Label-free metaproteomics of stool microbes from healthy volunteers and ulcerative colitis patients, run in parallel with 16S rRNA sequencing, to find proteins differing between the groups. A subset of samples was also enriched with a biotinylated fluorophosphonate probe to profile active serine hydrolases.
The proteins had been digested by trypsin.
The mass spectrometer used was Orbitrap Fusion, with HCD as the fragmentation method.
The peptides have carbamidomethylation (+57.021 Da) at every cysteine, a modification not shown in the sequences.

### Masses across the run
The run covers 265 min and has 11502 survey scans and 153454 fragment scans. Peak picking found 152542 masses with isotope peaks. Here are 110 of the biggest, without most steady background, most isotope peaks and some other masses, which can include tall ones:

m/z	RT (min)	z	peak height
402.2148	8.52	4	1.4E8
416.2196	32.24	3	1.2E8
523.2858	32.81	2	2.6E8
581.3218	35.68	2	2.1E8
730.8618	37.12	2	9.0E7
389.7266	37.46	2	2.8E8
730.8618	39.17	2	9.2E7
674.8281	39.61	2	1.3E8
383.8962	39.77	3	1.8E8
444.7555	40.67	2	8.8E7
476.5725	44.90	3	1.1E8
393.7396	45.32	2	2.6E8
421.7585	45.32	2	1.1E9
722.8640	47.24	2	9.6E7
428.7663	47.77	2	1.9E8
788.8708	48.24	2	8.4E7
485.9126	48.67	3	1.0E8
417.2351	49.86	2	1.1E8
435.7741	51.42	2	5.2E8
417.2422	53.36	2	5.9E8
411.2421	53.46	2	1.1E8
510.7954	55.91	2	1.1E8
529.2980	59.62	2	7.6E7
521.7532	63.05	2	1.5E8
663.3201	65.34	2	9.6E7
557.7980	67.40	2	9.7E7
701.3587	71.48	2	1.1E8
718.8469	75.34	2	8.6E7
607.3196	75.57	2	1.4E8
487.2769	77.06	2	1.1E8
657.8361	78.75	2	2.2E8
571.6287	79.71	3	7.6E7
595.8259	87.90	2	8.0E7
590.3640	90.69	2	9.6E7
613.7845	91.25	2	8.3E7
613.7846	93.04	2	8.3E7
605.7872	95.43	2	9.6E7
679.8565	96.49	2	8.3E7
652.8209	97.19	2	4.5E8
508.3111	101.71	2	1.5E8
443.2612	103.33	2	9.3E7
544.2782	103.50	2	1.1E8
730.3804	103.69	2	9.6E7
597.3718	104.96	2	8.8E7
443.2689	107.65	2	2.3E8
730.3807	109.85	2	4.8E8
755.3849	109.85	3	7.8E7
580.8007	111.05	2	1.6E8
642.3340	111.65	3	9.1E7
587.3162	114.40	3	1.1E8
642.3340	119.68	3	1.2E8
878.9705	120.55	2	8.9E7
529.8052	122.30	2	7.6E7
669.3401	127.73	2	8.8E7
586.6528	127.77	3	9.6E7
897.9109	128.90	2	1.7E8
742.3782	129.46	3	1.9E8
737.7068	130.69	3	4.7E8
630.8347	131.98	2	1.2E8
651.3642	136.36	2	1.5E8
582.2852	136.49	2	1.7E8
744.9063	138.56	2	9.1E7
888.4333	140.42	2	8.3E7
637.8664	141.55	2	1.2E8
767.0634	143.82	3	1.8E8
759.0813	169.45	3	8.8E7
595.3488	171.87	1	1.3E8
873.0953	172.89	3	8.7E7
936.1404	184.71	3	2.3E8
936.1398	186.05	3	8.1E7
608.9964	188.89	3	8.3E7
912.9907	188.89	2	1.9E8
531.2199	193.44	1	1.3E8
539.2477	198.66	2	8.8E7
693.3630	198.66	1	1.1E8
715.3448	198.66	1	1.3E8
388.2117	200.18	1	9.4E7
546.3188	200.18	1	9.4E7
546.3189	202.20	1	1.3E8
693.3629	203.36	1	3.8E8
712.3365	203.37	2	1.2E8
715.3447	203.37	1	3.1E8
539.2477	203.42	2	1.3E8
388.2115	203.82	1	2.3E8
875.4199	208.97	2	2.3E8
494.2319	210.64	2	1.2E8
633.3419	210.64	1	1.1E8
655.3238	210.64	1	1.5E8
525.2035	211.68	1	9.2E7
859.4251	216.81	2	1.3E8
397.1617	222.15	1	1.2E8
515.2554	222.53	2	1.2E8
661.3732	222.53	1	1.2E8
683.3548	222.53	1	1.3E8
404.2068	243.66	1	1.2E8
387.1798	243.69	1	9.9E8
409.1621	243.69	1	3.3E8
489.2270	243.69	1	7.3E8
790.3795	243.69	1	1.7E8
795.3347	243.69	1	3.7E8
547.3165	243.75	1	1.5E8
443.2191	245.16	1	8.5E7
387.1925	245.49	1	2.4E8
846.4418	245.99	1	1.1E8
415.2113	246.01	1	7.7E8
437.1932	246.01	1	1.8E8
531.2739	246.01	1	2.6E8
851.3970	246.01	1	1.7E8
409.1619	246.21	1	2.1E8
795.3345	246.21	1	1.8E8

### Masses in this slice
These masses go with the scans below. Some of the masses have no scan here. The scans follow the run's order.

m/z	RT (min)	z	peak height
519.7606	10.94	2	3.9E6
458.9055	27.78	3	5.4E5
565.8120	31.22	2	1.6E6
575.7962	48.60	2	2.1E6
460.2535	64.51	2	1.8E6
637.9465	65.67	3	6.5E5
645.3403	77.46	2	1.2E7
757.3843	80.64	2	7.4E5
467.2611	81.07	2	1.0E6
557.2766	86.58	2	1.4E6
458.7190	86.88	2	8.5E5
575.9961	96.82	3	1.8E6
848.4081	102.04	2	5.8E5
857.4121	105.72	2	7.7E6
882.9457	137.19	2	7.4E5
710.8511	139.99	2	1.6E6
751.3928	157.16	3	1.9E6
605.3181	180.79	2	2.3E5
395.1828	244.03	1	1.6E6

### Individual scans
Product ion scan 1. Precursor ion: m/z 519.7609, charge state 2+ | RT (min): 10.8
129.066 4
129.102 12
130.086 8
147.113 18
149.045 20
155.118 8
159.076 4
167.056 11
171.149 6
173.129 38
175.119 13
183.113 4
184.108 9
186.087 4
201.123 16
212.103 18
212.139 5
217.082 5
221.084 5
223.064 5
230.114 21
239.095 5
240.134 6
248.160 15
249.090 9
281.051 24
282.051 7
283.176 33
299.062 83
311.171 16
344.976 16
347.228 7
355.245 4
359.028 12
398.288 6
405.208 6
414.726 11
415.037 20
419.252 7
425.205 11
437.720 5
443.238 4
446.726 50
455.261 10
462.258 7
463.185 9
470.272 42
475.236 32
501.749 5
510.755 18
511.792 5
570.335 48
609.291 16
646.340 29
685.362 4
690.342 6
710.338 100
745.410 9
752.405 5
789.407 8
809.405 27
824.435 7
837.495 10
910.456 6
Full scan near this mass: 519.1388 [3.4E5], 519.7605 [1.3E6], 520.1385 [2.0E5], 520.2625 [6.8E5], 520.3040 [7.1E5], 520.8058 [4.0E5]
Suggested sequence: AGTVTM[+15.9949]DVTK, high
What each peak is:
129.066 4 b2
129.102 12 y1-H2O
130.086 8 y1-NH3
147.113 18 y1
149.045 20 none
155.118 8 none
159.076 4 none
167.056 11 none
171.149 6 none
173.129 38 none
175.119 13 none
183.113 4 none
184.108 9 none
186.087 4 none
201.123 16 none
212.103 18 b3-H2O
212.139 5 none
217.082 5 none
221.084 5 none
223.064 5 none
230.114 21 b3
239.095 5 none
240.134 6 none
248.160 15 y2
249.090 9 none
281.051 24 none
282.051 7 none
283.176 33 none
299.062 83 none
311.171 16 b4-H2O
344.976 16 none
347.228 7 y3
355.245 4 none
359.028 12 none
398.288 6 none
405.208 6 y7++
414.726 11 none
415.037 20 none
419.252 7 none
425.205 11 none
437.720 5 none
443.238 4 none
446.726 50 y8-H2O++
455.261 10 none
462.258 7 y4
463.185 9 internal VTM[+15.9949]D
470.272 42 none
475.236 32 y9-H2O++
501.749 5 none
510.755 18 prec-H2O++
511.792 5 none
570.335 48 none
609.291 16 y5
646.340 29 y6-CH4SO
685.362 4 none
690.342 6 none
710.338 100 y6
745.410 9 y7-CH4SO
752.405 5 none
789.407 8 none
809.405 27 y7
824.435 7 none
837.495 10 none
910.456 6 y8

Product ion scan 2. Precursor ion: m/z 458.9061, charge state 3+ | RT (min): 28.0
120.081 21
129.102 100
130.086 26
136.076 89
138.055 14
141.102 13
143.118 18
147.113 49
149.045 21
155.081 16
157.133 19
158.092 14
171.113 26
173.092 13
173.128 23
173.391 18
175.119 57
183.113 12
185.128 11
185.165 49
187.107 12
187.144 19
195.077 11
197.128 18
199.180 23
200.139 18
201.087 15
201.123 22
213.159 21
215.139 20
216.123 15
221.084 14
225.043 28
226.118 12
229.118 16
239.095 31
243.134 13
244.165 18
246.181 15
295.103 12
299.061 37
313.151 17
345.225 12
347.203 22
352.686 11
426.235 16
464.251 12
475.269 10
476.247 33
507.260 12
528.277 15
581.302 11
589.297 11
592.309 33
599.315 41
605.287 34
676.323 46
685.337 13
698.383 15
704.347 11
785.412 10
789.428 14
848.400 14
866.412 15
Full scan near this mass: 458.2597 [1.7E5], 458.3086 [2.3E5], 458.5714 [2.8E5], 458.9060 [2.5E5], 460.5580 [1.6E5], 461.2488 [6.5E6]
Suggested sequence: KQAAEAVAEEATR selected as M+1, high
What each peak is:
120.081 21 b2-H2O++
129.102 100 none
130.086 26 none
136.076 89 none
138.055 14 none
141.102 13 none
143.118 18 none
147.113 49 none
149.045 21 none
155.081 16 none
157.133 19 none
158.092 14 y1-NH3
171.113 26 none
173.092 13 none
173.128 23 none
173.391 18 none
175.119 57 y1
183.113 12 none
185.128 11 none
185.165 49 none
187.107 12 none
187.144 19 none
195.077 11 none
197.128 18 none
199.180 23 none
200.139 18 none
201.087 15 none
201.123 22 none
213.159 21 none
215.139 20 none
216.123 15 none
221.084 14 none
225.043 28 none
226.118 12 none
229.118 16 none
239.095 31 none
243.134 13 none
244.165 18 none
246.181 15 none
295.103 12 none
299.061 37 none
313.151 17 none
345.225 12 none
347.203 22 y3
352.686 11 none
426.235 16 none
464.251 12 none
475.269 10 none
476.247 33 y4
507.260 12 none
528.277 15 b5
581.302 11 b6-H2O
589.297 11 none
592.309 33 none
599.315 41 b6
605.287 34 y5
676.323 46 y6
685.337 13 none
698.383 15 b7
704.347 11 none
785.412 10 none
789.428 14 none
848.400 14 none
866.412 15 none

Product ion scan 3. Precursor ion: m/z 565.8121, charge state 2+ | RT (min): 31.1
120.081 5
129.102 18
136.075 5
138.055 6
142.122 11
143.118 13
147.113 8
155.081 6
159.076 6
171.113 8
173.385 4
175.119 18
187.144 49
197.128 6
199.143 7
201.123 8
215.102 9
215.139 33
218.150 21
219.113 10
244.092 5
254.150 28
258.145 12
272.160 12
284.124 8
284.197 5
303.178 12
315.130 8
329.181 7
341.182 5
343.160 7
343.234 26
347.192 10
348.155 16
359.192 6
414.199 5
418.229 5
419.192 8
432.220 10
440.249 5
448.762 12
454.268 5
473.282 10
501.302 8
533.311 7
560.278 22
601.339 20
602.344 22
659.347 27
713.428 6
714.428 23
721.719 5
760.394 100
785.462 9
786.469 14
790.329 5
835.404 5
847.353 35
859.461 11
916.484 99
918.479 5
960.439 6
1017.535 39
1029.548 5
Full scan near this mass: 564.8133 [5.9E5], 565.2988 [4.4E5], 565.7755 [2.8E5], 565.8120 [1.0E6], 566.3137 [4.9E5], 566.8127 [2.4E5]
Suggested sequence: ITGVTVQEQR, high
What each peak is:
120.081 5 none
129.102 18 none
136.075 5 none
138.055 6 none
142.122 11 none
143.118 13 none
147.113 8 none
155.081 6 none
159.076 6 internal TG
171.113 8 none
173.385 4 none
175.119 18 y1
187.144 49 a2
197.128 6 b2-H2O
199.143 7 none
201.123 8 internal VT
215.102 9 none
215.139 33 b2
218.150 21 none
219.113 10 none
244.092 5 none
254.150 28 b3-H2O
258.145 12 internal TGV
272.160 12 b3
284.124 8 none
284.197 5 none
303.178 12 y2
315.130 8 none
329.181 7 internal TVQ
341.182 5 none
343.160 7 none
343.234 26 none
347.192 10 none
348.155 16 none
359.192 6 internal TGVT
414.199 5 none
418.229 5 none
419.192 8 none
432.220 10 y3
440.249 5 none
448.762 12 none
454.268 5 b5-H2O
473.282 10 none
501.302 8 none
533.311 7 none
560.278 22 y4
601.339 20 none
602.344 22 none
659.347 27 y5
713.428 6 none
714.428 23 none
721.719 5 none
760.394 100 y6
785.462 9 none
786.469 14 none
790.329 5 none
835.404 5 none
847.353 35 none
859.461 11 y7
916.484 99 y8
918.479 5 none
960.439 6 none
1017.535 39 y9
1029.548 5 none
Likely interfering peptide: VDQAIQAQVR (2+), giving b2 215.102, b3 343.160, b4 414.199, y4 473.282, y5 601.339, y6 714.428, y7 785.462

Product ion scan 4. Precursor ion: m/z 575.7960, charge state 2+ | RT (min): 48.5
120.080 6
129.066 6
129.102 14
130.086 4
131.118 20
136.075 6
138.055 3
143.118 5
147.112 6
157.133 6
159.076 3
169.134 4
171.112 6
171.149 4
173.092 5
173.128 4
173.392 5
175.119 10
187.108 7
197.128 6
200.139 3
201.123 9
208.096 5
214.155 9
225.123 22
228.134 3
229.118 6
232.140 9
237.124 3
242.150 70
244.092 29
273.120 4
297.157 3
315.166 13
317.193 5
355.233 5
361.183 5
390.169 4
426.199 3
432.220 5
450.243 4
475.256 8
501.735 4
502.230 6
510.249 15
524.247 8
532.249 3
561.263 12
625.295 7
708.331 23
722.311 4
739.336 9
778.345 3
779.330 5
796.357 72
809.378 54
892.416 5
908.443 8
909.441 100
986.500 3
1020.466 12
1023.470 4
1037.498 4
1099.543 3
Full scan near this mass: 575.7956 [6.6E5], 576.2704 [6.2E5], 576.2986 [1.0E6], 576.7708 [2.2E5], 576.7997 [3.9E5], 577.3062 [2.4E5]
Suggested sequence: IQIGNTYEGR, high
What each peak is:
120.080 6 none
129.066 6 none
129.102 14 none
130.086 4 none
131.118 20 none
136.075 6 imm. Y
138.055 3 none
143.118 5 internal IG-CO
147.112 6 none
157.133 6 none
159.076 3 none
169.134 4 none
171.112 6 internal IG
171.149 4 none
173.092 5 none
173.128 4 none
173.392 5 none
175.119 10 y1
187.108 7 none
197.128 6 none
200.139 3 none
201.123 9 none
208.096 5 none
214.155 9 a2
225.123 22 b2-NH3
228.134 3 none
229.118 6 none
232.140 9 y2
237.124 3 none
242.150 70 b2
244.092 29 none
273.120 4 internal GNT
297.157 3 none
315.166 13 none
317.193 5 none
355.233 5 b3
361.183 5 y3
390.169 4 y7-NH3++
426.199 3 none
432.220 5 none
450.243 4 none
475.256 8 none
501.735 4 none
502.230 6 none
510.249 15 y9-H2O++
524.247 8 y4
532.249 3 none
561.263 12 none
625.295 7 y5
708.331 23 none
722.311 4 y6-NH3
739.336 9 y6
778.345 3 y7-H2O
779.330 5 y7-NH3
796.357 72 y7
809.378 54 none
892.416 5 y8-NH3
908.443 8 none
909.441 100 y8
986.500 3 none
1020.466 12 y9-NH3
1023.470 4 none
1037.498 4 y9
1099.543 3 none

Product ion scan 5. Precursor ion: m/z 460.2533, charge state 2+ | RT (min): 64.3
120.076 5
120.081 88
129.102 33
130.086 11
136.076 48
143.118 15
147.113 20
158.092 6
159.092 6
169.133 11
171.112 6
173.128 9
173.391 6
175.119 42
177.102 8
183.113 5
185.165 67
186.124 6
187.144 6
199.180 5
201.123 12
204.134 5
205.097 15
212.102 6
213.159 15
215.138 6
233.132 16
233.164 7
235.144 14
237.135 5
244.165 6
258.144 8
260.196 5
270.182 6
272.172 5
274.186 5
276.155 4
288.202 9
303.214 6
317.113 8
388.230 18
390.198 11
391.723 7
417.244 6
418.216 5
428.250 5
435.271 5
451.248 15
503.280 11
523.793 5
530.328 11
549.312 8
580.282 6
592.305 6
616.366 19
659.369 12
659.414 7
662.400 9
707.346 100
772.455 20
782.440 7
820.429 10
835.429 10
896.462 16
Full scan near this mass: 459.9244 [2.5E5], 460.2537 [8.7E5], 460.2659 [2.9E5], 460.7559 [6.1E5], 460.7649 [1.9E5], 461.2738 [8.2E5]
Suggested sequence: VIGFDNVR, high
What each peak is:
120.076 5 none
120.081 88 imm. F
129.102 33 none
130.086 11 none
136.076 48 none
143.118 15 internal IG-CO
147.113 20 none
158.092 6 y1-NH3
159.092 6 none
169.133 11 none
171.112 6 internal IG
173.128 9 none
173.391 6 none
175.119 42 y1
177.102 8 internal GF-CO
183.113 5 none
185.165 67 a2
186.124 6 none
187.144 6 none
199.180 5 none
201.123 12 none
204.134 5 none
205.097 15 internal GF
212.102 6 none
213.159 15 b2
215.138 6 none
233.132 16 none
233.164 7 none
235.144 14 none
237.135 5 none
244.165 6 none
258.144 8 none
260.196 5 none
270.182 6 b3
272.172 5 none
274.186 5 y2
276.155 4 none
288.202 9 none
303.214 6 none
317.113 8 none
388.230 18 y3
390.198 11 none
391.723 7 none
417.244 6 b4
418.216 5 none
428.250 5 none
435.271 5 none
451.248 15 prec-H2O++
503.280 11 none
523.793 5 none
530.328 11 none
549.312 8 none
580.282 6 none
592.305 6 none
616.366 19 none
659.369 12 none
659.414 7 none
662.400 9 none
707.346 100 y6
772.455 20 none
782.440 7 none
820.429 10 y7
835.429 10 none
896.462 16 none

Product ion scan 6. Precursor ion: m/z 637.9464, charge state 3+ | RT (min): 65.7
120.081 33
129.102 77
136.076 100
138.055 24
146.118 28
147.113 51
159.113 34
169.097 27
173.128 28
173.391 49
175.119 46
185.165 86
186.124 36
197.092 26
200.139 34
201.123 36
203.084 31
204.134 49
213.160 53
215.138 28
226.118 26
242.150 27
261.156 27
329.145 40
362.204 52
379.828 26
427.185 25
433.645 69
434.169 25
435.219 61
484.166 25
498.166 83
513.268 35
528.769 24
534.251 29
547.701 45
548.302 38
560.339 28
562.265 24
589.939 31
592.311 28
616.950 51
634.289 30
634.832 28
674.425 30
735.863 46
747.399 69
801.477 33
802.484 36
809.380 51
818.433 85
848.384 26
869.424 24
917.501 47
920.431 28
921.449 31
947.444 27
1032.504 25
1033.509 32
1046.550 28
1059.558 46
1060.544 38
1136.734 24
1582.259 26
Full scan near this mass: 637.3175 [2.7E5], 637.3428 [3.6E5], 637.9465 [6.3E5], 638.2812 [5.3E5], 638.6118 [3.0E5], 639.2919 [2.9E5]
Suggested sequence: M[+31.9898]MM[+15.9949]DTAHEVAAQISGSGK, low or MM[+31.9898]M[+15.9949]DTAHEVAAQISGSGK, very low
Same sequence; the site is what is uncertain.
What each peak is under the best match:
120.081 33 none
129.102 77 y1-H2O
136.076 100 none
138.055 24 none
146.118 28 none
147.113 51 y1
159.113 34 none
169.097 27 none
173.128 28 none
173.391 49 none
175.119 46 none
185.165 86 none
186.124 36 y2-H2O
197.092 26 none
200.139 34 none
201.123 36 none
203.084 31 none
204.134 49 y2
213.160 53 none
215.138 28 none
226.118 26 none
242.150 27 internal VAA
261.156 27 none
329.145 40 none
362.204 52 none
379.828 26 none
427.185 25 none
433.645 69 b7++
434.169 25 none
435.219 61 y5
484.166 25 none
498.166 83 b8++
513.268 35 none
528.769 24 none
534.251 29 none
547.701 45 b9++
548.302 38 y6
560.339 28 none
562.265 24 none
589.939 31 none
592.311 28 y12++
616.950 51 none
634.289 30 none
634.832 28 none
674.425 30 none
735.863 46 y15++
747.399 69 y8
801.477 33 none
802.484 36 none
809.380 51 y16++
818.433 85 y9
848.384 26 none
869.424 24 none
917.501 47 y10
920.431 28 none
921.449 31 none
947.444 27 none
1032.504 25 none
1033.509 32 none
1046.550 28 y11
1059.558 46 none
1060.544 38 none
1136.734 24 none
1582.259 26 none

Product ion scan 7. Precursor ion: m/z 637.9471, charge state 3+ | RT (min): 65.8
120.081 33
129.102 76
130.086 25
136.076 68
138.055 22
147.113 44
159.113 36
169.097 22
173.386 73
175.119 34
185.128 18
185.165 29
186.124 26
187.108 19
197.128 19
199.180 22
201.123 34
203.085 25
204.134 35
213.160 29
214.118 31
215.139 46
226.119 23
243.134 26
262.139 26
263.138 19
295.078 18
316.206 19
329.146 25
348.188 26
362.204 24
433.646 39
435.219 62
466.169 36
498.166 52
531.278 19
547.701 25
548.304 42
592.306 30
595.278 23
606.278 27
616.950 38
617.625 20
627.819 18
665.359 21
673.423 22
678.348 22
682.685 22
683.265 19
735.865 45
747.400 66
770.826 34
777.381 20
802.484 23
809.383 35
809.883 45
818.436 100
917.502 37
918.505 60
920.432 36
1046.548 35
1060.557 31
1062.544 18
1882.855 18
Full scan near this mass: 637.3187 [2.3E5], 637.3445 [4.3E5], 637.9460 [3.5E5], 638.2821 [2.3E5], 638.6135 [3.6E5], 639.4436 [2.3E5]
Suggested sequence: M[+31.9898]MM[+15.9949]DTAHEVAAQISGSGK, medium or MM[+31.9898]M[+15.9949]DTAHEVAAQISGSGK, very low
Same sequence; the site is what is uncertain.
What each peak is under the best match:
120.081 33 none
129.102 76 y1-H2O
130.086 25 y1-NH3
136.076 68 none
138.055 22 none
147.113 44 y1
159.113 36 none
169.097 22 none
173.386 73 none
175.119 34 none
185.128 18 none
185.165 29 none
186.124 26 y2-H2O
187.108 19 y2-NH3
197.128 19 none
199.180 22 none
201.123 34 none
203.085 25 none
204.134 35 y2
213.160 29 none
214.118 31 none
215.139 46 none
226.119 23 none
243.134 26 none
262.139 26 none
263.138 19 none
295.078 18 b2
316.206 19 none
329.146 25 none
348.188 26 y4
362.204 24 none
433.646 39 b7++
435.219 62 y5
466.169 36 none
498.166 52 b8++
531.278 19 y6-NH3
547.701 25 b9++
548.304 42 y6
592.306 30 y12++
595.278 23 none
606.278 27 none
616.950 38 none
617.625 20 none
627.819 18 none
665.359 21 none
673.423 22 none
678.348 22 y14++
682.685 22 none
683.265 19 none
735.865 45 y15++
747.400 66 y8
770.826 34 none
777.381 20 y16-CH4SO++
802.484 23 none
809.383 35 y16++
809.883 45 y16++ isotope
818.436 100 y9
917.502 37 y10
918.505 60 none
920.432 36 none
1046.548 35 y11
1060.557 31 none
1062.544 18 none
1882.855 18 none

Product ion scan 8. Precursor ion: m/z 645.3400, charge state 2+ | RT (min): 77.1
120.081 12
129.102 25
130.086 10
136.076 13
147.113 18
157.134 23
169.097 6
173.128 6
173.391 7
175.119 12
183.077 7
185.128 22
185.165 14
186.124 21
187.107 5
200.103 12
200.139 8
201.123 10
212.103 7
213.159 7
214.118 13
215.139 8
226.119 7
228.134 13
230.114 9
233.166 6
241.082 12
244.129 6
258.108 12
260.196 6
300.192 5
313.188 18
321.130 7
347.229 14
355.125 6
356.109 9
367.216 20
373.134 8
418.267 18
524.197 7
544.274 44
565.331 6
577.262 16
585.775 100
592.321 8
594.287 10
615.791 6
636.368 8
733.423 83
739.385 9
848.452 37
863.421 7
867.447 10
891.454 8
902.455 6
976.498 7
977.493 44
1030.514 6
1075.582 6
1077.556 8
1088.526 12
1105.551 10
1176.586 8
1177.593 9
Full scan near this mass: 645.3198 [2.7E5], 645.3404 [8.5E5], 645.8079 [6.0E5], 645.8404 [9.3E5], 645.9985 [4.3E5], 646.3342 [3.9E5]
Suggested sequence: LAQEDPAFASIK, high
What each peak is:
120.081 12 imm. F
129.102 25 y1-H2O
130.086 10 y1-NH3
136.076 13 none
147.113 18 y1
157.134 23 a2
169.097 6 internal PA
173.128 6 internal SI-CO
173.391 7 none
175.119 12 none
183.077 7 none
185.128 22 b2
185.165 14 none
186.124 21 none
187.107 5 none
200.103 12 internal AQ
200.139 8 none
201.123 10 internal SI
212.103 7 none
213.159 7 none
214.118 13 none
215.139 8 none
226.119 7 none
228.134 13 none
230.114 9 internal QE-CO
233.166 6 none
241.082 12 none
244.129 6 none
258.108 12 internal QE
260.196 6 y2
300.192 5 none
313.188 18 b3
321.130 7 none
347.229 14 y3
355.125 6 internal QED-H2O
356.109 9 none
367.216 20 y7++
373.134 8 internal QED
418.267 18 y4
524.197 7 none
544.274 44 y10-H2O++
565.331 6 y5
577.262 16 none
585.775 100 none
592.321 8 none
594.287 10 none
615.791 6 none
636.368 8 y6
733.423 83 y7
739.385 9 none
848.452 37 y8
863.421 7 none
867.447 10 none
891.454 8 none
902.455 6 none
976.498 7 none
977.493 44 y9
1030.514 6 none
1075.582 6 none
1077.556 8 none
1088.526 12 y10-NH3
1105.551 10 y10
1176.586 8 y11
1177.593 9 y11 isotope

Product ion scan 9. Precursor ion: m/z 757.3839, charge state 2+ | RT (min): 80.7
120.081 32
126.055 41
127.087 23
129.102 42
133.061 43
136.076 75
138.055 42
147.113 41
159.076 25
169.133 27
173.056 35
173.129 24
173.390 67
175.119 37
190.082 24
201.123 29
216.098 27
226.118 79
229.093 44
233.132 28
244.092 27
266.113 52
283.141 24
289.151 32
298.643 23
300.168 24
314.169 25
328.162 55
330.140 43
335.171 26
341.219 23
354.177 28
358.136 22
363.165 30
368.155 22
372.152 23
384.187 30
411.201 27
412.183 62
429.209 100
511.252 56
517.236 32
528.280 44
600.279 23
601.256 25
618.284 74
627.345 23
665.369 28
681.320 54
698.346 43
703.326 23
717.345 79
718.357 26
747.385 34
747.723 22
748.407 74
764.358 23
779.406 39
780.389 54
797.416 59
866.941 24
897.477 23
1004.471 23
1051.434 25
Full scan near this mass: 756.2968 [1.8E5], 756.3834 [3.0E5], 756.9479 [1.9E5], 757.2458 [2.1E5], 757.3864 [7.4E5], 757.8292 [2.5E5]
Suggested sequence: VNNEQLVVTGGNVGN, high
What each peak is:
120.081 32 none
126.055 41 none
127.087 23 none
129.102 42 none
133.061 43 y1
136.076 75 none
138.055 42 none
147.113 41 none
159.076 25 none
169.133 27 none
173.056 35 y2-NH3
173.129 24 none
173.390 67 none
175.119 37 none
190.082 24 y2
201.123 29 none
216.098 27 internal TGG
226.118 79 none
229.093 44 internal GGN
233.132 28 none
244.092 27 none
266.113 52 none
283.141 24 none
289.151 32 y3
298.643 23 none
300.168 24 a3
314.169 25 none
328.162 55 b3
330.140 43 internal TGGN
335.171 26 none
341.219 23 internal QLV
354.177 28 none
358.136 22 internal NNE
363.165 30 none
368.155 22 none
372.152 23 internal NEQ
384.187 30 none
411.201 27 none
412.183 62 none
429.209 100 none
511.252 56 none
517.236 32 y6
528.280 44 none
600.279 23 y7-H2O
601.256 25 y7-NH3
618.284 74 y7
627.345 23 none
665.369 28 none
681.320 54 b6-NH3
698.346 43 b6
703.326 23 none
717.345 79 none
718.357 26 none
747.385 34 none
747.723 22 none
748.407 74 none
764.358 23 none
779.406 39 b7-H2O
780.389 54 b7-NH3
797.416 59 b7
866.941 24 none
897.477 23 none
1004.471 23 none
1051.434 25 none

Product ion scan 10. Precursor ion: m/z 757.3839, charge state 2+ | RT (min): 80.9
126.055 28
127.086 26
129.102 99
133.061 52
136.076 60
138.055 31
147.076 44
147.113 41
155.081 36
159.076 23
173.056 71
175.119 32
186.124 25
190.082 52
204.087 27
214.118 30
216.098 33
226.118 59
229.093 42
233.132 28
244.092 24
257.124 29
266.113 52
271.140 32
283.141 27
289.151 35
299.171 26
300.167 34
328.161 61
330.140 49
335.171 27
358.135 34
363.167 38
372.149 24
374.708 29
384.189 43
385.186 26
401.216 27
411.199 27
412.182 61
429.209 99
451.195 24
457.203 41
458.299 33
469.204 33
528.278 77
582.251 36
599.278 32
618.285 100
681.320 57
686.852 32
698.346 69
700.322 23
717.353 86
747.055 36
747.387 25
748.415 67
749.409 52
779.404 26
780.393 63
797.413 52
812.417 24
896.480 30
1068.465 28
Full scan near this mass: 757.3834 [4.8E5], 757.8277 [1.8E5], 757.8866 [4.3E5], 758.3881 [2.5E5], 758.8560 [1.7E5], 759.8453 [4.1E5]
Same precursor as scan 9 and at about the same time. Recurring here: that scan's b3, b6, b7, y1, y2, y3 and y7.
Suggested sequence: VNNEQLVVTGGNVGN, high
What each peak is:
126.055 28 none
127.086 26 none
129.102 99 none
133.061 52 y1
136.076 60 none
138.055 31 none
147.076 44 none
147.113 41 none
155.081 36 none
159.076 23 none
173.056 71 y2-NH3
175.119 32 none
186.124 25 a2
190.082 52 y2
204.087 27 none
214.118 30 b2
216.098 33 internal TGG
226.118 59 none
229.093 42 internal GGN
233.132 28 none
244.092 24 none
257.124 29 none
266.113 52 none
271.140 32 y3-H2O
283.141 27 none
289.151 35 y3
299.171 26 none
300.167 34 a3
328.161 61 b3
330.140 49 internal TGGN
335.171 27 none
358.135 34 internal NNE
363.167 38 none
372.149 24 internal NEQ
374.708 29 none
384.189 43 none
385.186 26 y4-H2O
401.216 27 none
411.199 27 none
412.182 61 none
429.209 99 a4
451.195 24 none
457.203 41 b4
458.299 33 none
469.204 33 none
528.278 77 none
582.251 36 none
599.278 32 none
618.285 100 y7
681.320 57 b6-NH3
686.852 32 none
698.346 69 b6
700.322 23 y8-NH3
717.353 86 y8
747.055 36 none
747.387 25 none
748.415 67 none
749.409 52 none
779.404 26 b7-H2O
780.393 63 b7-NH3
797.413 52 b7
812.417 24 none
896.480 30 b8
1068.465 28 none

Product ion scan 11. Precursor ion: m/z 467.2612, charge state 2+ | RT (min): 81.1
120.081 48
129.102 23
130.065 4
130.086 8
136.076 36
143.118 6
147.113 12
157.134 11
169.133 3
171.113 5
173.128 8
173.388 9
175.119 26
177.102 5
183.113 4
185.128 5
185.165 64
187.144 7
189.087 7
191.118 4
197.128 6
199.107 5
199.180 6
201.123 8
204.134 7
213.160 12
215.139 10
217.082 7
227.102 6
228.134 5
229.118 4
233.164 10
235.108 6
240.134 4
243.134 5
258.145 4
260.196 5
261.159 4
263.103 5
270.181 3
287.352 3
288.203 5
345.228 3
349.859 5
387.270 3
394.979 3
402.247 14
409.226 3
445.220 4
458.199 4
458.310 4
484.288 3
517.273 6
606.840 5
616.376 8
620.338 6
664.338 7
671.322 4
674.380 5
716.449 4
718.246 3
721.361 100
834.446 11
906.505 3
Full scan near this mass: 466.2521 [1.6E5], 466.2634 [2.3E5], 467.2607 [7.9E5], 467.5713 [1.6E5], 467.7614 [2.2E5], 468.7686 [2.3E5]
Suggested sequence: VIGFD[+14.0157]NVR, low or VIGFDNVR[+14.0157], very low
Same sequence; the site is what is uncertain.
What each peak is under the best match:
120.081 48 imm. F
129.102 23 none
130.065 4 none
130.086 8 none
136.076 36 none
143.118 6 internal IG-CO
147.113 12 none
157.134 11 none
169.133 3 none
171.113 5 internal IG
173.128 8 none
173.388 9 none
175.119 26 y1
177.102 5 none
183.113 4 none
185.128 5 none
185.165 64 a2
187.144 7 none
189.087 7 none
191.118 4 none
197.128 6 none
199.107 5 none
199.180 6 none
201.123 8 none
204.134 7 none
213.160 12 b2
215.139 10 none
217.082 7 none
227.102 6 none
228.134 5 none
229.118 4 none
233.164 10 none
235.108 6 none
240.134 4 none
243.134 5 none
258.145 4 none
260.196 5 none
261.159 4 none
263.103 5 none
270.181 3 b3
287.352 3 none
288.203 5 none
345.228 3 none
349.859 5 none
387.270 3 none
394.979 3 none
402.247 14 none
409.226 3 none
445.220 4 none
458.199 4 none
458.310 4 none
484.288 3 none
517.273 6 y4
606.840 5 none
616.376 8 none
620.338 6 none
664.338 7 y5
671.322 4 none
674.380 5 none
716.449 4 none
718.246 3 none
721.361 100 y6
834.446 11 y7
906.505 3 none

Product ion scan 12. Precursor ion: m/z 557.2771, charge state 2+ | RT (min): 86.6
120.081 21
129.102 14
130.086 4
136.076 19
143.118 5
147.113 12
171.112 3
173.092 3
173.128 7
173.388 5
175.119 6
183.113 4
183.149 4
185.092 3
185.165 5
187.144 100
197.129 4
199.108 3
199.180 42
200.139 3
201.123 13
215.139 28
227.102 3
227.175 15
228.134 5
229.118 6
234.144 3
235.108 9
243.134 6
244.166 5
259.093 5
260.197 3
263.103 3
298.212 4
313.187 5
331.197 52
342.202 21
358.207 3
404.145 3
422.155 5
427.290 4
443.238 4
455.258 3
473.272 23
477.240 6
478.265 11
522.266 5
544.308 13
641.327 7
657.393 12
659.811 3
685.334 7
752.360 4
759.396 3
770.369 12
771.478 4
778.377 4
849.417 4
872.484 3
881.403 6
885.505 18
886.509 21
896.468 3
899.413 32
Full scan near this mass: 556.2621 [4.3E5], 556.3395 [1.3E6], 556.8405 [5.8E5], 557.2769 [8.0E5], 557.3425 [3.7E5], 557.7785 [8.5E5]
Suggested sequence: TLEEYFPSK, high
What each peak is:
120.081 21 imm. F
129.102 14 y1-H2O
130.086 4 y1-NH3
136.076 19 imm. Y
143.118 5 none
147.113 12 y1
171.112 3 none
173.092 3 none
173.128 7 none
173.388 5 none
175.119 6 none
183.113 4 none
183.149 4 none
185.092 3 internal PS
185.165 5 none
187.144 100 a2
197.129 4 b2-H2O
199.108 3 none
199.180 42 none
200.139 3 none
201.123 13 none
215.139 28 b2
227.102 3 none
227.175 15 none
228.134 5 none
229.118 6 none
234.144 3 y2
235.108 9 none
243.134 6 internal LE
244.166 5 none
259.093 5 internal EE
260.197 3 none
263.103 3 none
298.212 4 none
313.187 5 y3-H2O
331.197 52 y3
342.202 21 none
358.207 3 none
404.145 3 internal EEY-H2O
422.155 5 internal EEY
427.290 4 none
443.238 4 none
455.258 3 none
473.272 23 none
477.240 6 none
478.265 11 y4
522.266 5 none
544.308 13 none
641.327 7 y5
657.393 12 none
659.811 3 none
685.334 7 none
752.360 4 y6-H2O
759.396 3 none
770.369 12 y6
771.478 4 none
778.377 4 none
849.417 4 none
872.484 3 none
881.403 6 y7-H2O
885.505 18 none
886.509 21 none
896.468 3 none
899.413 32 y7

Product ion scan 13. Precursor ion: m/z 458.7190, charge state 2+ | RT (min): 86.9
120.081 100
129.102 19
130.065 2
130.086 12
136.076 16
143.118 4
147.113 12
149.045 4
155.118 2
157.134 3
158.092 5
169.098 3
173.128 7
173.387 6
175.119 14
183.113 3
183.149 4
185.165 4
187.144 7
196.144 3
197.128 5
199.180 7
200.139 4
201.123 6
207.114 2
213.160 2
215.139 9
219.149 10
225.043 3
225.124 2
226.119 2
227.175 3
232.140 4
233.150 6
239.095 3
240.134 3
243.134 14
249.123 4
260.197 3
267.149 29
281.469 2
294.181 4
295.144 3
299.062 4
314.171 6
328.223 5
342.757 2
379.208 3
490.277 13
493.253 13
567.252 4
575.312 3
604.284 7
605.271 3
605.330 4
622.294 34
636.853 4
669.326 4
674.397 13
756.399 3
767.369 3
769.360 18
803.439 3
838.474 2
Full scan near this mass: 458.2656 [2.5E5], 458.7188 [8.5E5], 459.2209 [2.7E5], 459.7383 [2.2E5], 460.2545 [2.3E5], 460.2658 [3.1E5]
Suggested sequence: no peptide assigned

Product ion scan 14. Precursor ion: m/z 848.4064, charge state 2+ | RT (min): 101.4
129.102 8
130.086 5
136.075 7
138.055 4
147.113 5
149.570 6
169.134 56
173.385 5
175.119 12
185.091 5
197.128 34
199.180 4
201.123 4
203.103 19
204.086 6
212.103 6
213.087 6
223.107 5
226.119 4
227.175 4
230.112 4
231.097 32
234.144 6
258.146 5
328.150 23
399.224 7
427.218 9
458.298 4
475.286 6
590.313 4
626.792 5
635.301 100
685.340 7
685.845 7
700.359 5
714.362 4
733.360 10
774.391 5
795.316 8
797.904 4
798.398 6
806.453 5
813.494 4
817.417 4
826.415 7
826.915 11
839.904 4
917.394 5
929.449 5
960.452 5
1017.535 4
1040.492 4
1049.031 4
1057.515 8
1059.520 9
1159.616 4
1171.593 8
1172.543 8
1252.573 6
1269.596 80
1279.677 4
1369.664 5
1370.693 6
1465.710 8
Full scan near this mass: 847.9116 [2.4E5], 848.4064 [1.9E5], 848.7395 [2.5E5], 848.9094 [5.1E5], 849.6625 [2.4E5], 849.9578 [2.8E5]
Suggested sequence: TEPVPDQD[-18.0106]ELDQLSK, low or TEPVPDQDE[-18.0106]LDQLSK, very low
Same sequence; the site is what is uncertain.
What each peak is under the best match:
129.102 8 y1-H2O
130.086 5 y1-NH3
136.075 7 none
138.055 4 none
147.113 5 y1
149.570 6 none
169.134 56 internal PV-CO
173.385 5 none
175.119 12 none
185.091 5 none
197.128 34 internal PV
199.180 4 none
201.123 4 internal LS
203.103 19 a2
204.086 6 none
212.103 6 none
213.087 6 b2-H2O
223.107 5 none
226.119 4 none
227.175 4 none
230.112 4 none
231.097 32 b2
234.144 6 y2
258.146 5 none
328.150 23 b3
399.224 7 a4
427.218 9 b4
458.298 4 none
475.286 6 y4
590.313 4 y5
626.792 5 y11-NH3++
635.301 100 y11++
685.340 7 none
685.845 7 none
700.359 5 none
714.362 4 none
733.360 10 y13++
774.391 5 none
795.316 8 none
797.904 4 none
798.398 6 none
806.453 5 none
813.494 4 none
817.417 4 none
826.415 7 none
826.915 11 none
839.904 4 none
917.394 5 none
929.449 5 y8
960.452 5 none
1017.535 4 none
1040.492 4 y9-NH3
1049.031 4 none
1057.515 8 y9
1059.520 9 none
1159.616 4 none
1171.593 8 none
1172.543 8 y10
1252.573 6 y11-NH3
1269.596 80 y11
1279.677 4 none
1369.664 5 none
1370.693 6 none
1465.710 8 y13

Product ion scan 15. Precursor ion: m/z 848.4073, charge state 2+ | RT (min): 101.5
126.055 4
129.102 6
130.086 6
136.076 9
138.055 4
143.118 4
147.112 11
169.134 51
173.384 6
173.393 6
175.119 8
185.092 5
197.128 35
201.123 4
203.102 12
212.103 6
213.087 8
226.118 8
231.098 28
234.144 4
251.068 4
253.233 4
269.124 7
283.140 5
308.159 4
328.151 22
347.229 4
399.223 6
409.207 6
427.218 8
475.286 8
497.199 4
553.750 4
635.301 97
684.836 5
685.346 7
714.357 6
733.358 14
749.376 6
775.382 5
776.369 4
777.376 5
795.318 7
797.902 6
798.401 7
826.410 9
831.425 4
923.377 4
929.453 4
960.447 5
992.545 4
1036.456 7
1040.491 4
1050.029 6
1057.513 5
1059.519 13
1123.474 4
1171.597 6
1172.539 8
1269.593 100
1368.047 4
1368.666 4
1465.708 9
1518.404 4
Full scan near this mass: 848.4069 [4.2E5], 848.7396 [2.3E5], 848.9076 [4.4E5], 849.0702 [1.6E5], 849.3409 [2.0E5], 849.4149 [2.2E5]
Suggested sequence: TEPVPDQD[-18.0106]ELDQLSK, low or TEPVPDQDELD[-18.0106]QLSK, very low or TEPVPDQDE[-18.0106]LDQLSK, very low
Same sequence; the site is what is uncertain.
What each peak is under the best match:
126.055 4 none
129.102 6 y1-H2O
130.086 6 y1-NH3
136.076 9 none
138.055 4 none
143.118 4 none
147.112 11 y1
169.134 51 internal PV-CO
173.384 6 none
173.393 6 none
175.119 8 none
185.092 5 none
197.128 35 internal PV
201.123 4 internal LS
203.102 12 a2
212.103 6 none
213.087 8 b2-H2O
226.118 8 none
231.098 28 b2
234.144 4 y2
251.068 4 none
253.233 4 none
269.124 7 none
283.140 5 none
308.159 4 none
328.151 22 b3
347.229 4 y3
399.223 6 a4
409.207 6 b4-H2O
427.218 8 b4
475.286 8 y4
497.199 4 none
553.750 4 none
635.301 97 y11++
684.836 5 y12++
685.346 7 none
714.357 6 none
733.358 14 y13++
749.376 6 none
775.382 5 none
776.369 4 none
777.376 5 none
795.318 7 none
797.902 6 none
798.401 7 none
826.410 9 none
831.425 4 none
923.377 4 none
929.453 4 y8
960.447 5 none
992.545 4 none
1036.456 7 none
1040.491 4 y9-NH3
1050.029 6 none
1057.513 5 y9
1059.519 13 none
1123.474 4 none
1171.597 6 none
1172.539 8 y10
1269.593 100 y11
1368.047 4 none
1368.666 4 y12
1465.708 9 y13
1518.404 4 none

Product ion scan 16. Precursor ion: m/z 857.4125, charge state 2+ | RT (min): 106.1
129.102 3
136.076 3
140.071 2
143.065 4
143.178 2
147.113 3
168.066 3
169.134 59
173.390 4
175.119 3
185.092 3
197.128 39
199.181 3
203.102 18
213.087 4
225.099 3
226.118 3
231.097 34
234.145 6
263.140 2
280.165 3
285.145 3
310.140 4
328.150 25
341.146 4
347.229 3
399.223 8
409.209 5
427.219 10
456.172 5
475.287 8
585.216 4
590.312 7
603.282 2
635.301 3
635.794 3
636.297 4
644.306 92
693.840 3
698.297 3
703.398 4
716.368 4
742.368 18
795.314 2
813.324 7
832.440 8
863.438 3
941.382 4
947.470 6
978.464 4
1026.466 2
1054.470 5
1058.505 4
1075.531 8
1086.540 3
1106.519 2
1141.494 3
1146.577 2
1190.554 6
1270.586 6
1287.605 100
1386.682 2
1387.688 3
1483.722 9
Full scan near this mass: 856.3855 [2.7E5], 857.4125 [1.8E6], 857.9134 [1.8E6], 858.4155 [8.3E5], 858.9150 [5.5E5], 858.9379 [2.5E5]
Suggested sequence: TEPVPDQDELDQLSK, high
What each peak is:
129.102 3 y1-H2O
136.076 3 none
140.071 2 none
143.065 4 none
143.178 2 none
147.113 3 y1
168.066 3 none
169.134 59 internal PV-CO
173.390 4 none
175.119 3 none
185.092 3 none
197.128 39 internal PV
199.181 3 none
203.102 18 a2
213.087 4 b2-H2O
225.099 3 none
226.118 3 none
231.097 34 b2
234.145 6 y2
263.140 2 none
280.165 3 none
285.145 3 none
310.140 4 b3-H2O
328.150 25 b3
341.146 4 internal PDQ
347.229 3 y3
399.223 8 a4
409.209 5 b4-H2O
427.219 10 b4
456.172 5 internal PDQD
475.287 8 y4
585.216 4 internal PDQDE
590.312 7 y5
603.282 2 none
635.301 3 y11-H2O++
635.794 3 y11-NH3++
636.297 4 y11-NH3++ isotope
644.306 92 y11++
693.840 3 y12++
698.297 3 internal PDQDEL
703.398 4 y6
716.368 4 none
742.368 18 y13++
795.314 2 none
813.324 7 none
832.440 8 y7
863.438 3 none
941.382 4 none
947.470 6 y8
978.464 4 none
1026.466 2 none
1054.470 5 none
1058.505 4 y9-NH3
1075.531 8 y9
1086.540 3 none
1106.519 2 none
1141.494 3 none
1146.577 2 none
1190.554 6 y10
1270.586 6 y11-NH3
1287.605 100 y11
1386.682 2 y12
1387.688 3 y12 isotope
1483.722 9 y13

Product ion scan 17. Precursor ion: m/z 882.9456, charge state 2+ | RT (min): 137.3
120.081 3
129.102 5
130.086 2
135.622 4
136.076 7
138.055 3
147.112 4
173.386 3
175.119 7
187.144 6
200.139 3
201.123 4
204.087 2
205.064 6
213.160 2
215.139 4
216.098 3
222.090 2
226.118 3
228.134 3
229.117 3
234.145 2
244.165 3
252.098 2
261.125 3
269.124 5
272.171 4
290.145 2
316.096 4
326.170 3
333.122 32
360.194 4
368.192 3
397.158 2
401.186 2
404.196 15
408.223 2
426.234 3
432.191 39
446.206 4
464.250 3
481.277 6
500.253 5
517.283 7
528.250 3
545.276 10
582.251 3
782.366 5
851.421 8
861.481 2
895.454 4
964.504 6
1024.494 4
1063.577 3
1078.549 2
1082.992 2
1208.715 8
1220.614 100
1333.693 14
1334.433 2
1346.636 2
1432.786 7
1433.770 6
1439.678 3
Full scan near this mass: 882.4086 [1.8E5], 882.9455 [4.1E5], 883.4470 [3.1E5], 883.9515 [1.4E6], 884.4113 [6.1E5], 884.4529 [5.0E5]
Suggested sequence: M[+15.9949]GQVIPVEITVYEDR, high
What each peak is:
120.081 3 none
129.102 5 none
130.086 2 none
135.622 4 none
136.076 7 imm. Y
138.055 3 none
147.112 4 none
173.386 3 none
175.119 7 y1
187.144 6 internal IT-CO
200.139 3 internal QV-CO
201.123 4 internal TV
204.087 2 none
205.064 6 b2
213.160 2 internal VI
215.139 4 internal IT
216.098 3 none
222.090 2 none
226.118 3 none
228.134 3 internal QV
229.117 3 internal VE
234.145 2 none
244.165 3 none
252.098 2 none
261.125 3 none
269.124 5 b3-CH4SO
272.171 4 none
290.145 2 y2
316.096 4 b3-NH3
326.170 3 internal PVE
333.122 32 b3
360.194 4 none
368.192 3 b4-CH4SO
397.158 2 none
401.186 2 none
404.196 15 a4
408.223 2 none
426.234 3 none
432.191 39 b4
446.206 4 none
464.250 3 none
481.277 6 b5-CH4SO
500.253 5 none
517.283 7 a5
528.250 3 b5-NH3
545.276 10 b5
582.251 3 y4
782.366 5 y6
851.421 8 none
861.481 2 none
895.454 4 y7
964.504 6 none
1024.494 4 y8
1063.577 3 none
1078.549 2 none
1082.992 2 none
1208.715 8 none
1220.614 100 y10
1333.693 14 y11
1334.433 2 none
1346.636 2 none
1432.786 7 none
1433.770 6 none
1439.678 3 none

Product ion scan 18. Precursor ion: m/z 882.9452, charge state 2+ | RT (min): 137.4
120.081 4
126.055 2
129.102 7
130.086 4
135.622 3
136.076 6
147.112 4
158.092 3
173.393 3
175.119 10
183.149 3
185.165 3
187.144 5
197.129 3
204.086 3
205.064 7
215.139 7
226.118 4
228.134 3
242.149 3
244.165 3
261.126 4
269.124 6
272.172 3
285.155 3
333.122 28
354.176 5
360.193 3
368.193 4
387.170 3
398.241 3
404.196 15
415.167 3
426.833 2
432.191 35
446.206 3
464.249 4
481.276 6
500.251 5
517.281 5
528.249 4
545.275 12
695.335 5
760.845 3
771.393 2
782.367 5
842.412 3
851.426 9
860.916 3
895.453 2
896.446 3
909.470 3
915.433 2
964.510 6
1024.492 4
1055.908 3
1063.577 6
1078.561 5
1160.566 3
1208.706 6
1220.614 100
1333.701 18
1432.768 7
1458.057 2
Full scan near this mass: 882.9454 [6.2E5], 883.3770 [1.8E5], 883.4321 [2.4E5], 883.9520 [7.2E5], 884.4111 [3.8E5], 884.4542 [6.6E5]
Same precursor as scan 17 and at about the same time. Shared peaks include scan 17's b4, b5, y1, y6, y7, y8, y10 and y11.
Suggested sequence: M[+15.9949]GQVIPVEITVYEDR, high
What each peak is:
120.081 4 none
126.055 2 none
129.102 7 none
130.086 4 none
135.622 3 none
136.076 6 imm. Y
147.112 4 none
158.092 3 y1-NH3
173.393 3 none
175.119 10 y1
183.149 3 none
185.165 3 none
187.144 5 internal IT-CO
197.129 3 internal PV
204.086 3 none
205.064 7 b2
215.139 7 internal IT
226.118 4 none
228.134 3 internal QV
242.149 3 none
244.165 3 none
261.126 4 none
269.124 6 b3-CH4SO
272.172 3 none
285.155 3 internal GQV
333.122 28 b3
354.176 5 none
360.193 3 none
368.193 4 b4-CH4SO
387.170 3 none
398.241 3 internal GQVI
404.196 15 a4
415.167 3 b4-NH3
426.833 2 none
432.191 35 b4
446.206 3 none
464.249 4 none
481.276 6 b5-CH4SO
500.251 5 none
517.281 5 a5
528.249 4 b5-NH3
545.275 12 b5
695.335 5 none
760.845 3 none
771.393 2 none
782.367 5 y6
842.412 3 none
851.426 9 none
860.916 3 none
895.453 2 y7
896.446 3 none
909.470 3 none
915.433 2 none
964.510 6 none
1024.492 4 y8
1055.908 3 none
1063.577 6 none
1078.561 5 none
1160.566 3 none
1208.706 6 none
1220.614 100 y10
1333.701 18 y11
1432.768 7 y12
1458.057 2 none

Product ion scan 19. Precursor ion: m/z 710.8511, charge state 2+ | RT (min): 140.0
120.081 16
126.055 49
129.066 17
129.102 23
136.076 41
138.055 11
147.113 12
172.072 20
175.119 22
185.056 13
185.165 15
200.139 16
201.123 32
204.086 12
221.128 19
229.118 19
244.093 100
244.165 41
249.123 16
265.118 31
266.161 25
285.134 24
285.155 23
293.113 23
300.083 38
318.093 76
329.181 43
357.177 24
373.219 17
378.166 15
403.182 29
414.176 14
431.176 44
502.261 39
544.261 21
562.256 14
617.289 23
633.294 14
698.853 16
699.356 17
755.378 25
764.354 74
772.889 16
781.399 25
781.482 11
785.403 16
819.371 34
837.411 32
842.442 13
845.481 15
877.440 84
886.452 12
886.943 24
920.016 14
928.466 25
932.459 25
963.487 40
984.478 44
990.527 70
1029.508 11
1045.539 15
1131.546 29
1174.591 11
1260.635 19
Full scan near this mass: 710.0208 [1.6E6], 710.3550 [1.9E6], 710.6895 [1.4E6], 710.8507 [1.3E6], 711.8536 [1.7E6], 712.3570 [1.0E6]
Suggested sequence: N[+0.9840]SDIIIFDEPTR, high
What each peak is:
120.081 16 imm. F
126.055 49 none
129.066 17 none
129.102 23 none
136.076 41 none
138.055 11 none
147.113 12 none
172.072 20 none
175.119 22 y1
185.056 13 b2-H2O
185.165 15 none
200.139 16 none
201.123 32 none
204.086 12 none
221.128 19 none
229.118 19 none
244.093 100 none
244.165 41 none
249.123 16 none
265.118 31 none
266.161 25 none
285.134 24 none
285.155 23 none
293.113 23 none
300.083 38 b3-H2O
318.093 76 b3
329.181 43 none
357.177 24 none
373.219 17 y3
378.166 15 none
403.182 29 a4
414.176 14 none
431.176 44 b4
502.261 39 y4
544.261 21 b5
562.256 14 none
617.289 23 y5
633.294 14 none
698.853 16 none
699.356 17 none
755.378 25 none
764.354 74 y6
772.889 16 none
781.399 25 none
781.482 11 none
785.403 16 none
819.371 34 none
837.411 32 none
842.442 13 none
845.481 15 none
877.440 84 y7
886.452 12 none
886.943 24 none
920.016 14 none
928.466 25 none
932.459 25 none
963.487 40 none
984.478 44 none
990.527 70 y8
1029.508 11 none
1045.539 15 none
1131.546 29 none
1174.591 11 none
1260.635 19 none

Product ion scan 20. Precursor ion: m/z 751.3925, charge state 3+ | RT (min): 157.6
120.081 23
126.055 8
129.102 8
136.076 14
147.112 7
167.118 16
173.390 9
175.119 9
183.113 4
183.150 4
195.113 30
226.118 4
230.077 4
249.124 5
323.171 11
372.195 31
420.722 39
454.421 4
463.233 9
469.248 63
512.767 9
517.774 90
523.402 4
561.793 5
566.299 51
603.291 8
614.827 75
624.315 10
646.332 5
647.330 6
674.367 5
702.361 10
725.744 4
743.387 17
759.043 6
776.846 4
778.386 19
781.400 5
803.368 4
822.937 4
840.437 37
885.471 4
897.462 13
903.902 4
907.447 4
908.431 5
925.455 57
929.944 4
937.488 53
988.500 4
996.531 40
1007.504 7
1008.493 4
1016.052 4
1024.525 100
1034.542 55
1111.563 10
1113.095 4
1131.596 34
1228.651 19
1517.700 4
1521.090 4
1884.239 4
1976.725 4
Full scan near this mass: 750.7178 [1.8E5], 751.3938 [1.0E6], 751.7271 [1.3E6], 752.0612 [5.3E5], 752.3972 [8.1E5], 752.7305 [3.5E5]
Suggested sequence: PPQPFGPGFVPPPPPPPYGPGR, high
What each peak is:
120.081 23 imm. F
126.055 8 none
129.102 8 none
136.076 14 imm. Y
147.112 7 none
167.118 16 a2
173.390 9 none
175.119 9 y1
183.113 4 none
183.150 4 none
195.113 30 b2
226.118 4 internal PQ
230.077 4 none
249.124 5 none
323.171 11 b3
372.195 31 y7++
420.722 39 y8++
454.421 4 none
463.233 9 none
469.248 63 y9++
512.767 9 none
517.774 90 y10++
523.402 4 none
561.793 5 none
566.299 51 y11++
603.291 8 internal PFGPGF
614.827 75 y12++
624.315 10 b6
646.332 5 y6
647.330 6 none
674.367 5 none
702.361 10 none
725.744 4 none
743.387 17 y7
759.043 6 none
776.846 4 none
778.386 19 b8
781.400 5 none
803.368 4 none
822.937 4 none
840.437 37 y8
885.471 4 none
897.462 13 a9
903.902 4 none
907.447 4 b9-H2O
908.431 5 b9-NH3
925.455 57 b9
929.944 4 none
937.488 53 y9
988.500 4 none
996.531 40 a10
1007.504 7 b10-NH3
1008.493 4 none
1016.052 4 none
1024.525 100 b10
1034.542 55 y10
1111.563 10 none
1113.095 4 none
1131.596 34 y11
1228.651 19 y12
1517.700 4 none
1521.090 4 none
1884.239 4 none
1976.725 4 none

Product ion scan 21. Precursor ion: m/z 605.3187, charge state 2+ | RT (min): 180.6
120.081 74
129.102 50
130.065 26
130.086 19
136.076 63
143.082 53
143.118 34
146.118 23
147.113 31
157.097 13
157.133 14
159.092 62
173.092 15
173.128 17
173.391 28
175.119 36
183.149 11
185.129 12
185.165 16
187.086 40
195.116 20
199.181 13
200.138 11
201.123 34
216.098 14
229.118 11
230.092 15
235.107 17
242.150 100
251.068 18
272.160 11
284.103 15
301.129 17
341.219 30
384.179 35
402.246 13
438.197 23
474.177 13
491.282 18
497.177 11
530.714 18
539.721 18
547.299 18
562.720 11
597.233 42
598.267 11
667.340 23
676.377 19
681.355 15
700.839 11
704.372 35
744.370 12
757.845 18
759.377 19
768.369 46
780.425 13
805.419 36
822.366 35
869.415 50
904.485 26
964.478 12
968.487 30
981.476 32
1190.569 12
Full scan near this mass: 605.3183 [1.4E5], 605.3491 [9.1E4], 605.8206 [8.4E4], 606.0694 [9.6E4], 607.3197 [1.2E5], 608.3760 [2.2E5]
Suggested sequence: [+43.0058]-VVVTGIEM[+15.9949]FR, fairly high
What each peak is:
120.081 74 imm. F
129.102 50 none
130.065 26 none
130.086 19 none
136.076 63 none
143.082 53 b1
143.118 34 none
146.118 23 none
147.113 31 none
157.097 13 none
157.133 14 none
159.092 62 none
173.092 15 none
173.128 17 none
173.391 28 none
175.119 36 y1
183.149 11 none
185.129 12 none
185.165 16 none
187.086 40 none
195.116 20 none
199.181 13 none
200.138 11 none
201.123 34 none
216.098 14 none
229.118 11 none
230.092 15 none
235.107 17 none
242.150 100 b2
251.068 18 none
272.160 11 internal TGI
284.103 15 none
301.129 17 none
341.219 30 b3
384.179 35 none
402.246 13 none
438.197 23 none
474.177 13 none
491.282 18 none
497.177 11 none
530.714 18 none
539.721 18 none
547.299 18 none
562.720 11 none
597.233 42 none
598.267 11 y4
667.340 23 none
676.377 19 none
681.355 15 none
700.839 11 none
704.372 35 y6-CH4SO
744.370 12 none
757.845 18 none
759.377 19 none
768.369 46 y6
780.425 13 none
805.419 36 y7-CH4SO
822.366 35 none
869.415 50 y7
904.485 26 y8-CH4SO
964.478 12 none
968.487 30 y8
981.476 32 none
1190.569 12 none

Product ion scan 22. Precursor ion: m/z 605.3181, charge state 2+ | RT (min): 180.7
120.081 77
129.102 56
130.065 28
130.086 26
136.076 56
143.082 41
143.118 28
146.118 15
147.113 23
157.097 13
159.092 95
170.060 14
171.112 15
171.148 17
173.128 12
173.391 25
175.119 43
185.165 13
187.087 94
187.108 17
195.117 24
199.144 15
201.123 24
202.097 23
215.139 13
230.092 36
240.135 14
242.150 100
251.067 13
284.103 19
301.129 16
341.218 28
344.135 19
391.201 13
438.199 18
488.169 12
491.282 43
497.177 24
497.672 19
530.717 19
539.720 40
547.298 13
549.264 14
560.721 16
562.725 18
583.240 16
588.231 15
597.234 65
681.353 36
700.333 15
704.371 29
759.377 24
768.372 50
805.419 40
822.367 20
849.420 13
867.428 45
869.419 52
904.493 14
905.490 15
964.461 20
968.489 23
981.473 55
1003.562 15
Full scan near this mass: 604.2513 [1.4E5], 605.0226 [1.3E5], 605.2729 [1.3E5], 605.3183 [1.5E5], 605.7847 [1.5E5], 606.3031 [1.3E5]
Same precursor as scan 21 and at about the same time. Recurring here: that scan's b1, b2, b3, y1, y6, y7 and y8.
Suggested sequence: [+43.0058]-VVVTGIEM[+15.9949]FR, fairly high
What each peak is:
120.081 77 imm. F
129.102 56 none
130.065 28 none
130.086 26 none
136.076 56 none
143.082 41 b1
143.118 28 none
146.118 15 none
147.113 23 none
157.097 13 none
159.092 95 none
170.060 14 none
171.112 15 none
171.148 17 none
173.128 12 none
173.391 25 none
175.119 43 y1
185.165 13 none
187.087 94 none
187.108 17 none
195.117 24 none
199.144 15 none
201.123 24 none
202.097 23 none
215.139 13 none
230.092 36 none
240.135 14 none
242.150 100 b2
251.067 13 none
284.103 19 none
301.129 16 none
341.218 28 b3
344.135 19 none
391.201 13 none
438.199 18 none
488.169 12 none
491.282 43 none
497.177 24 none
497.672 19 none
530.717 19 none
539.720 40 none
547.298 13 none
549.264 14 none
560.721 16 none
562.725 18 none
583.240 16 none
588.231 15 none
597.234 65 none
681.353 36 none
700.333 15 none
704.371 29 y6-CH4SO
759.377 24 none
768.372 50 y6
805.419 40 y7-CH4SO
822.367 20 none
849.420 13 none
867.428 45 none
869.419 52 y7
904.493 14 y8-CH4SO
905.490 15 y8-CH4SO isotope
964.461 20 none
968.489 23 y8
981.473 55 none
1003.562 15 y9-CH4SO

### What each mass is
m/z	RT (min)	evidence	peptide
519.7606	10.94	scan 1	AGTVTM[+15.9949]DVTK
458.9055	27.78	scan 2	KQAAEAVAEEATR selected as M+1
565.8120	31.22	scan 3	ITGVTVQEQR
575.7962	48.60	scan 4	IQIGNTYEGR
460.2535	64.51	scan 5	VIGFDNVR
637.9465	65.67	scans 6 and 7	M[+31.9898]MM[+15.9949]DTAHEVAAQISGSGK (site uncertain)
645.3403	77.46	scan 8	LAQEDPAFASIK
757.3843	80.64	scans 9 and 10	VNNEQLVVTGGNVGN
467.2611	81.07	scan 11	VIGFD[+14.0157]NVR (only a guess)
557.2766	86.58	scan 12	TLEEYFPSK
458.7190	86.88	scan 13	unknown
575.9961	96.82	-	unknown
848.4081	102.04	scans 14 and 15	TEPVPDQD[-18.0106]ELDQLSK (site uncertain)
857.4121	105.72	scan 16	TEPVPDQDELDQLSK
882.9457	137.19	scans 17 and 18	M[+15.9949]GQVIPVEITVYEDR
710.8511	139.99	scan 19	N[+0.9840]SDIIIFDEPTR
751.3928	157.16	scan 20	PPQPFGPGFVPPPPPPPYGPGR
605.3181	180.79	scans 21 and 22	[+43.0058]-VVVTGIEM[+15.9949]FR
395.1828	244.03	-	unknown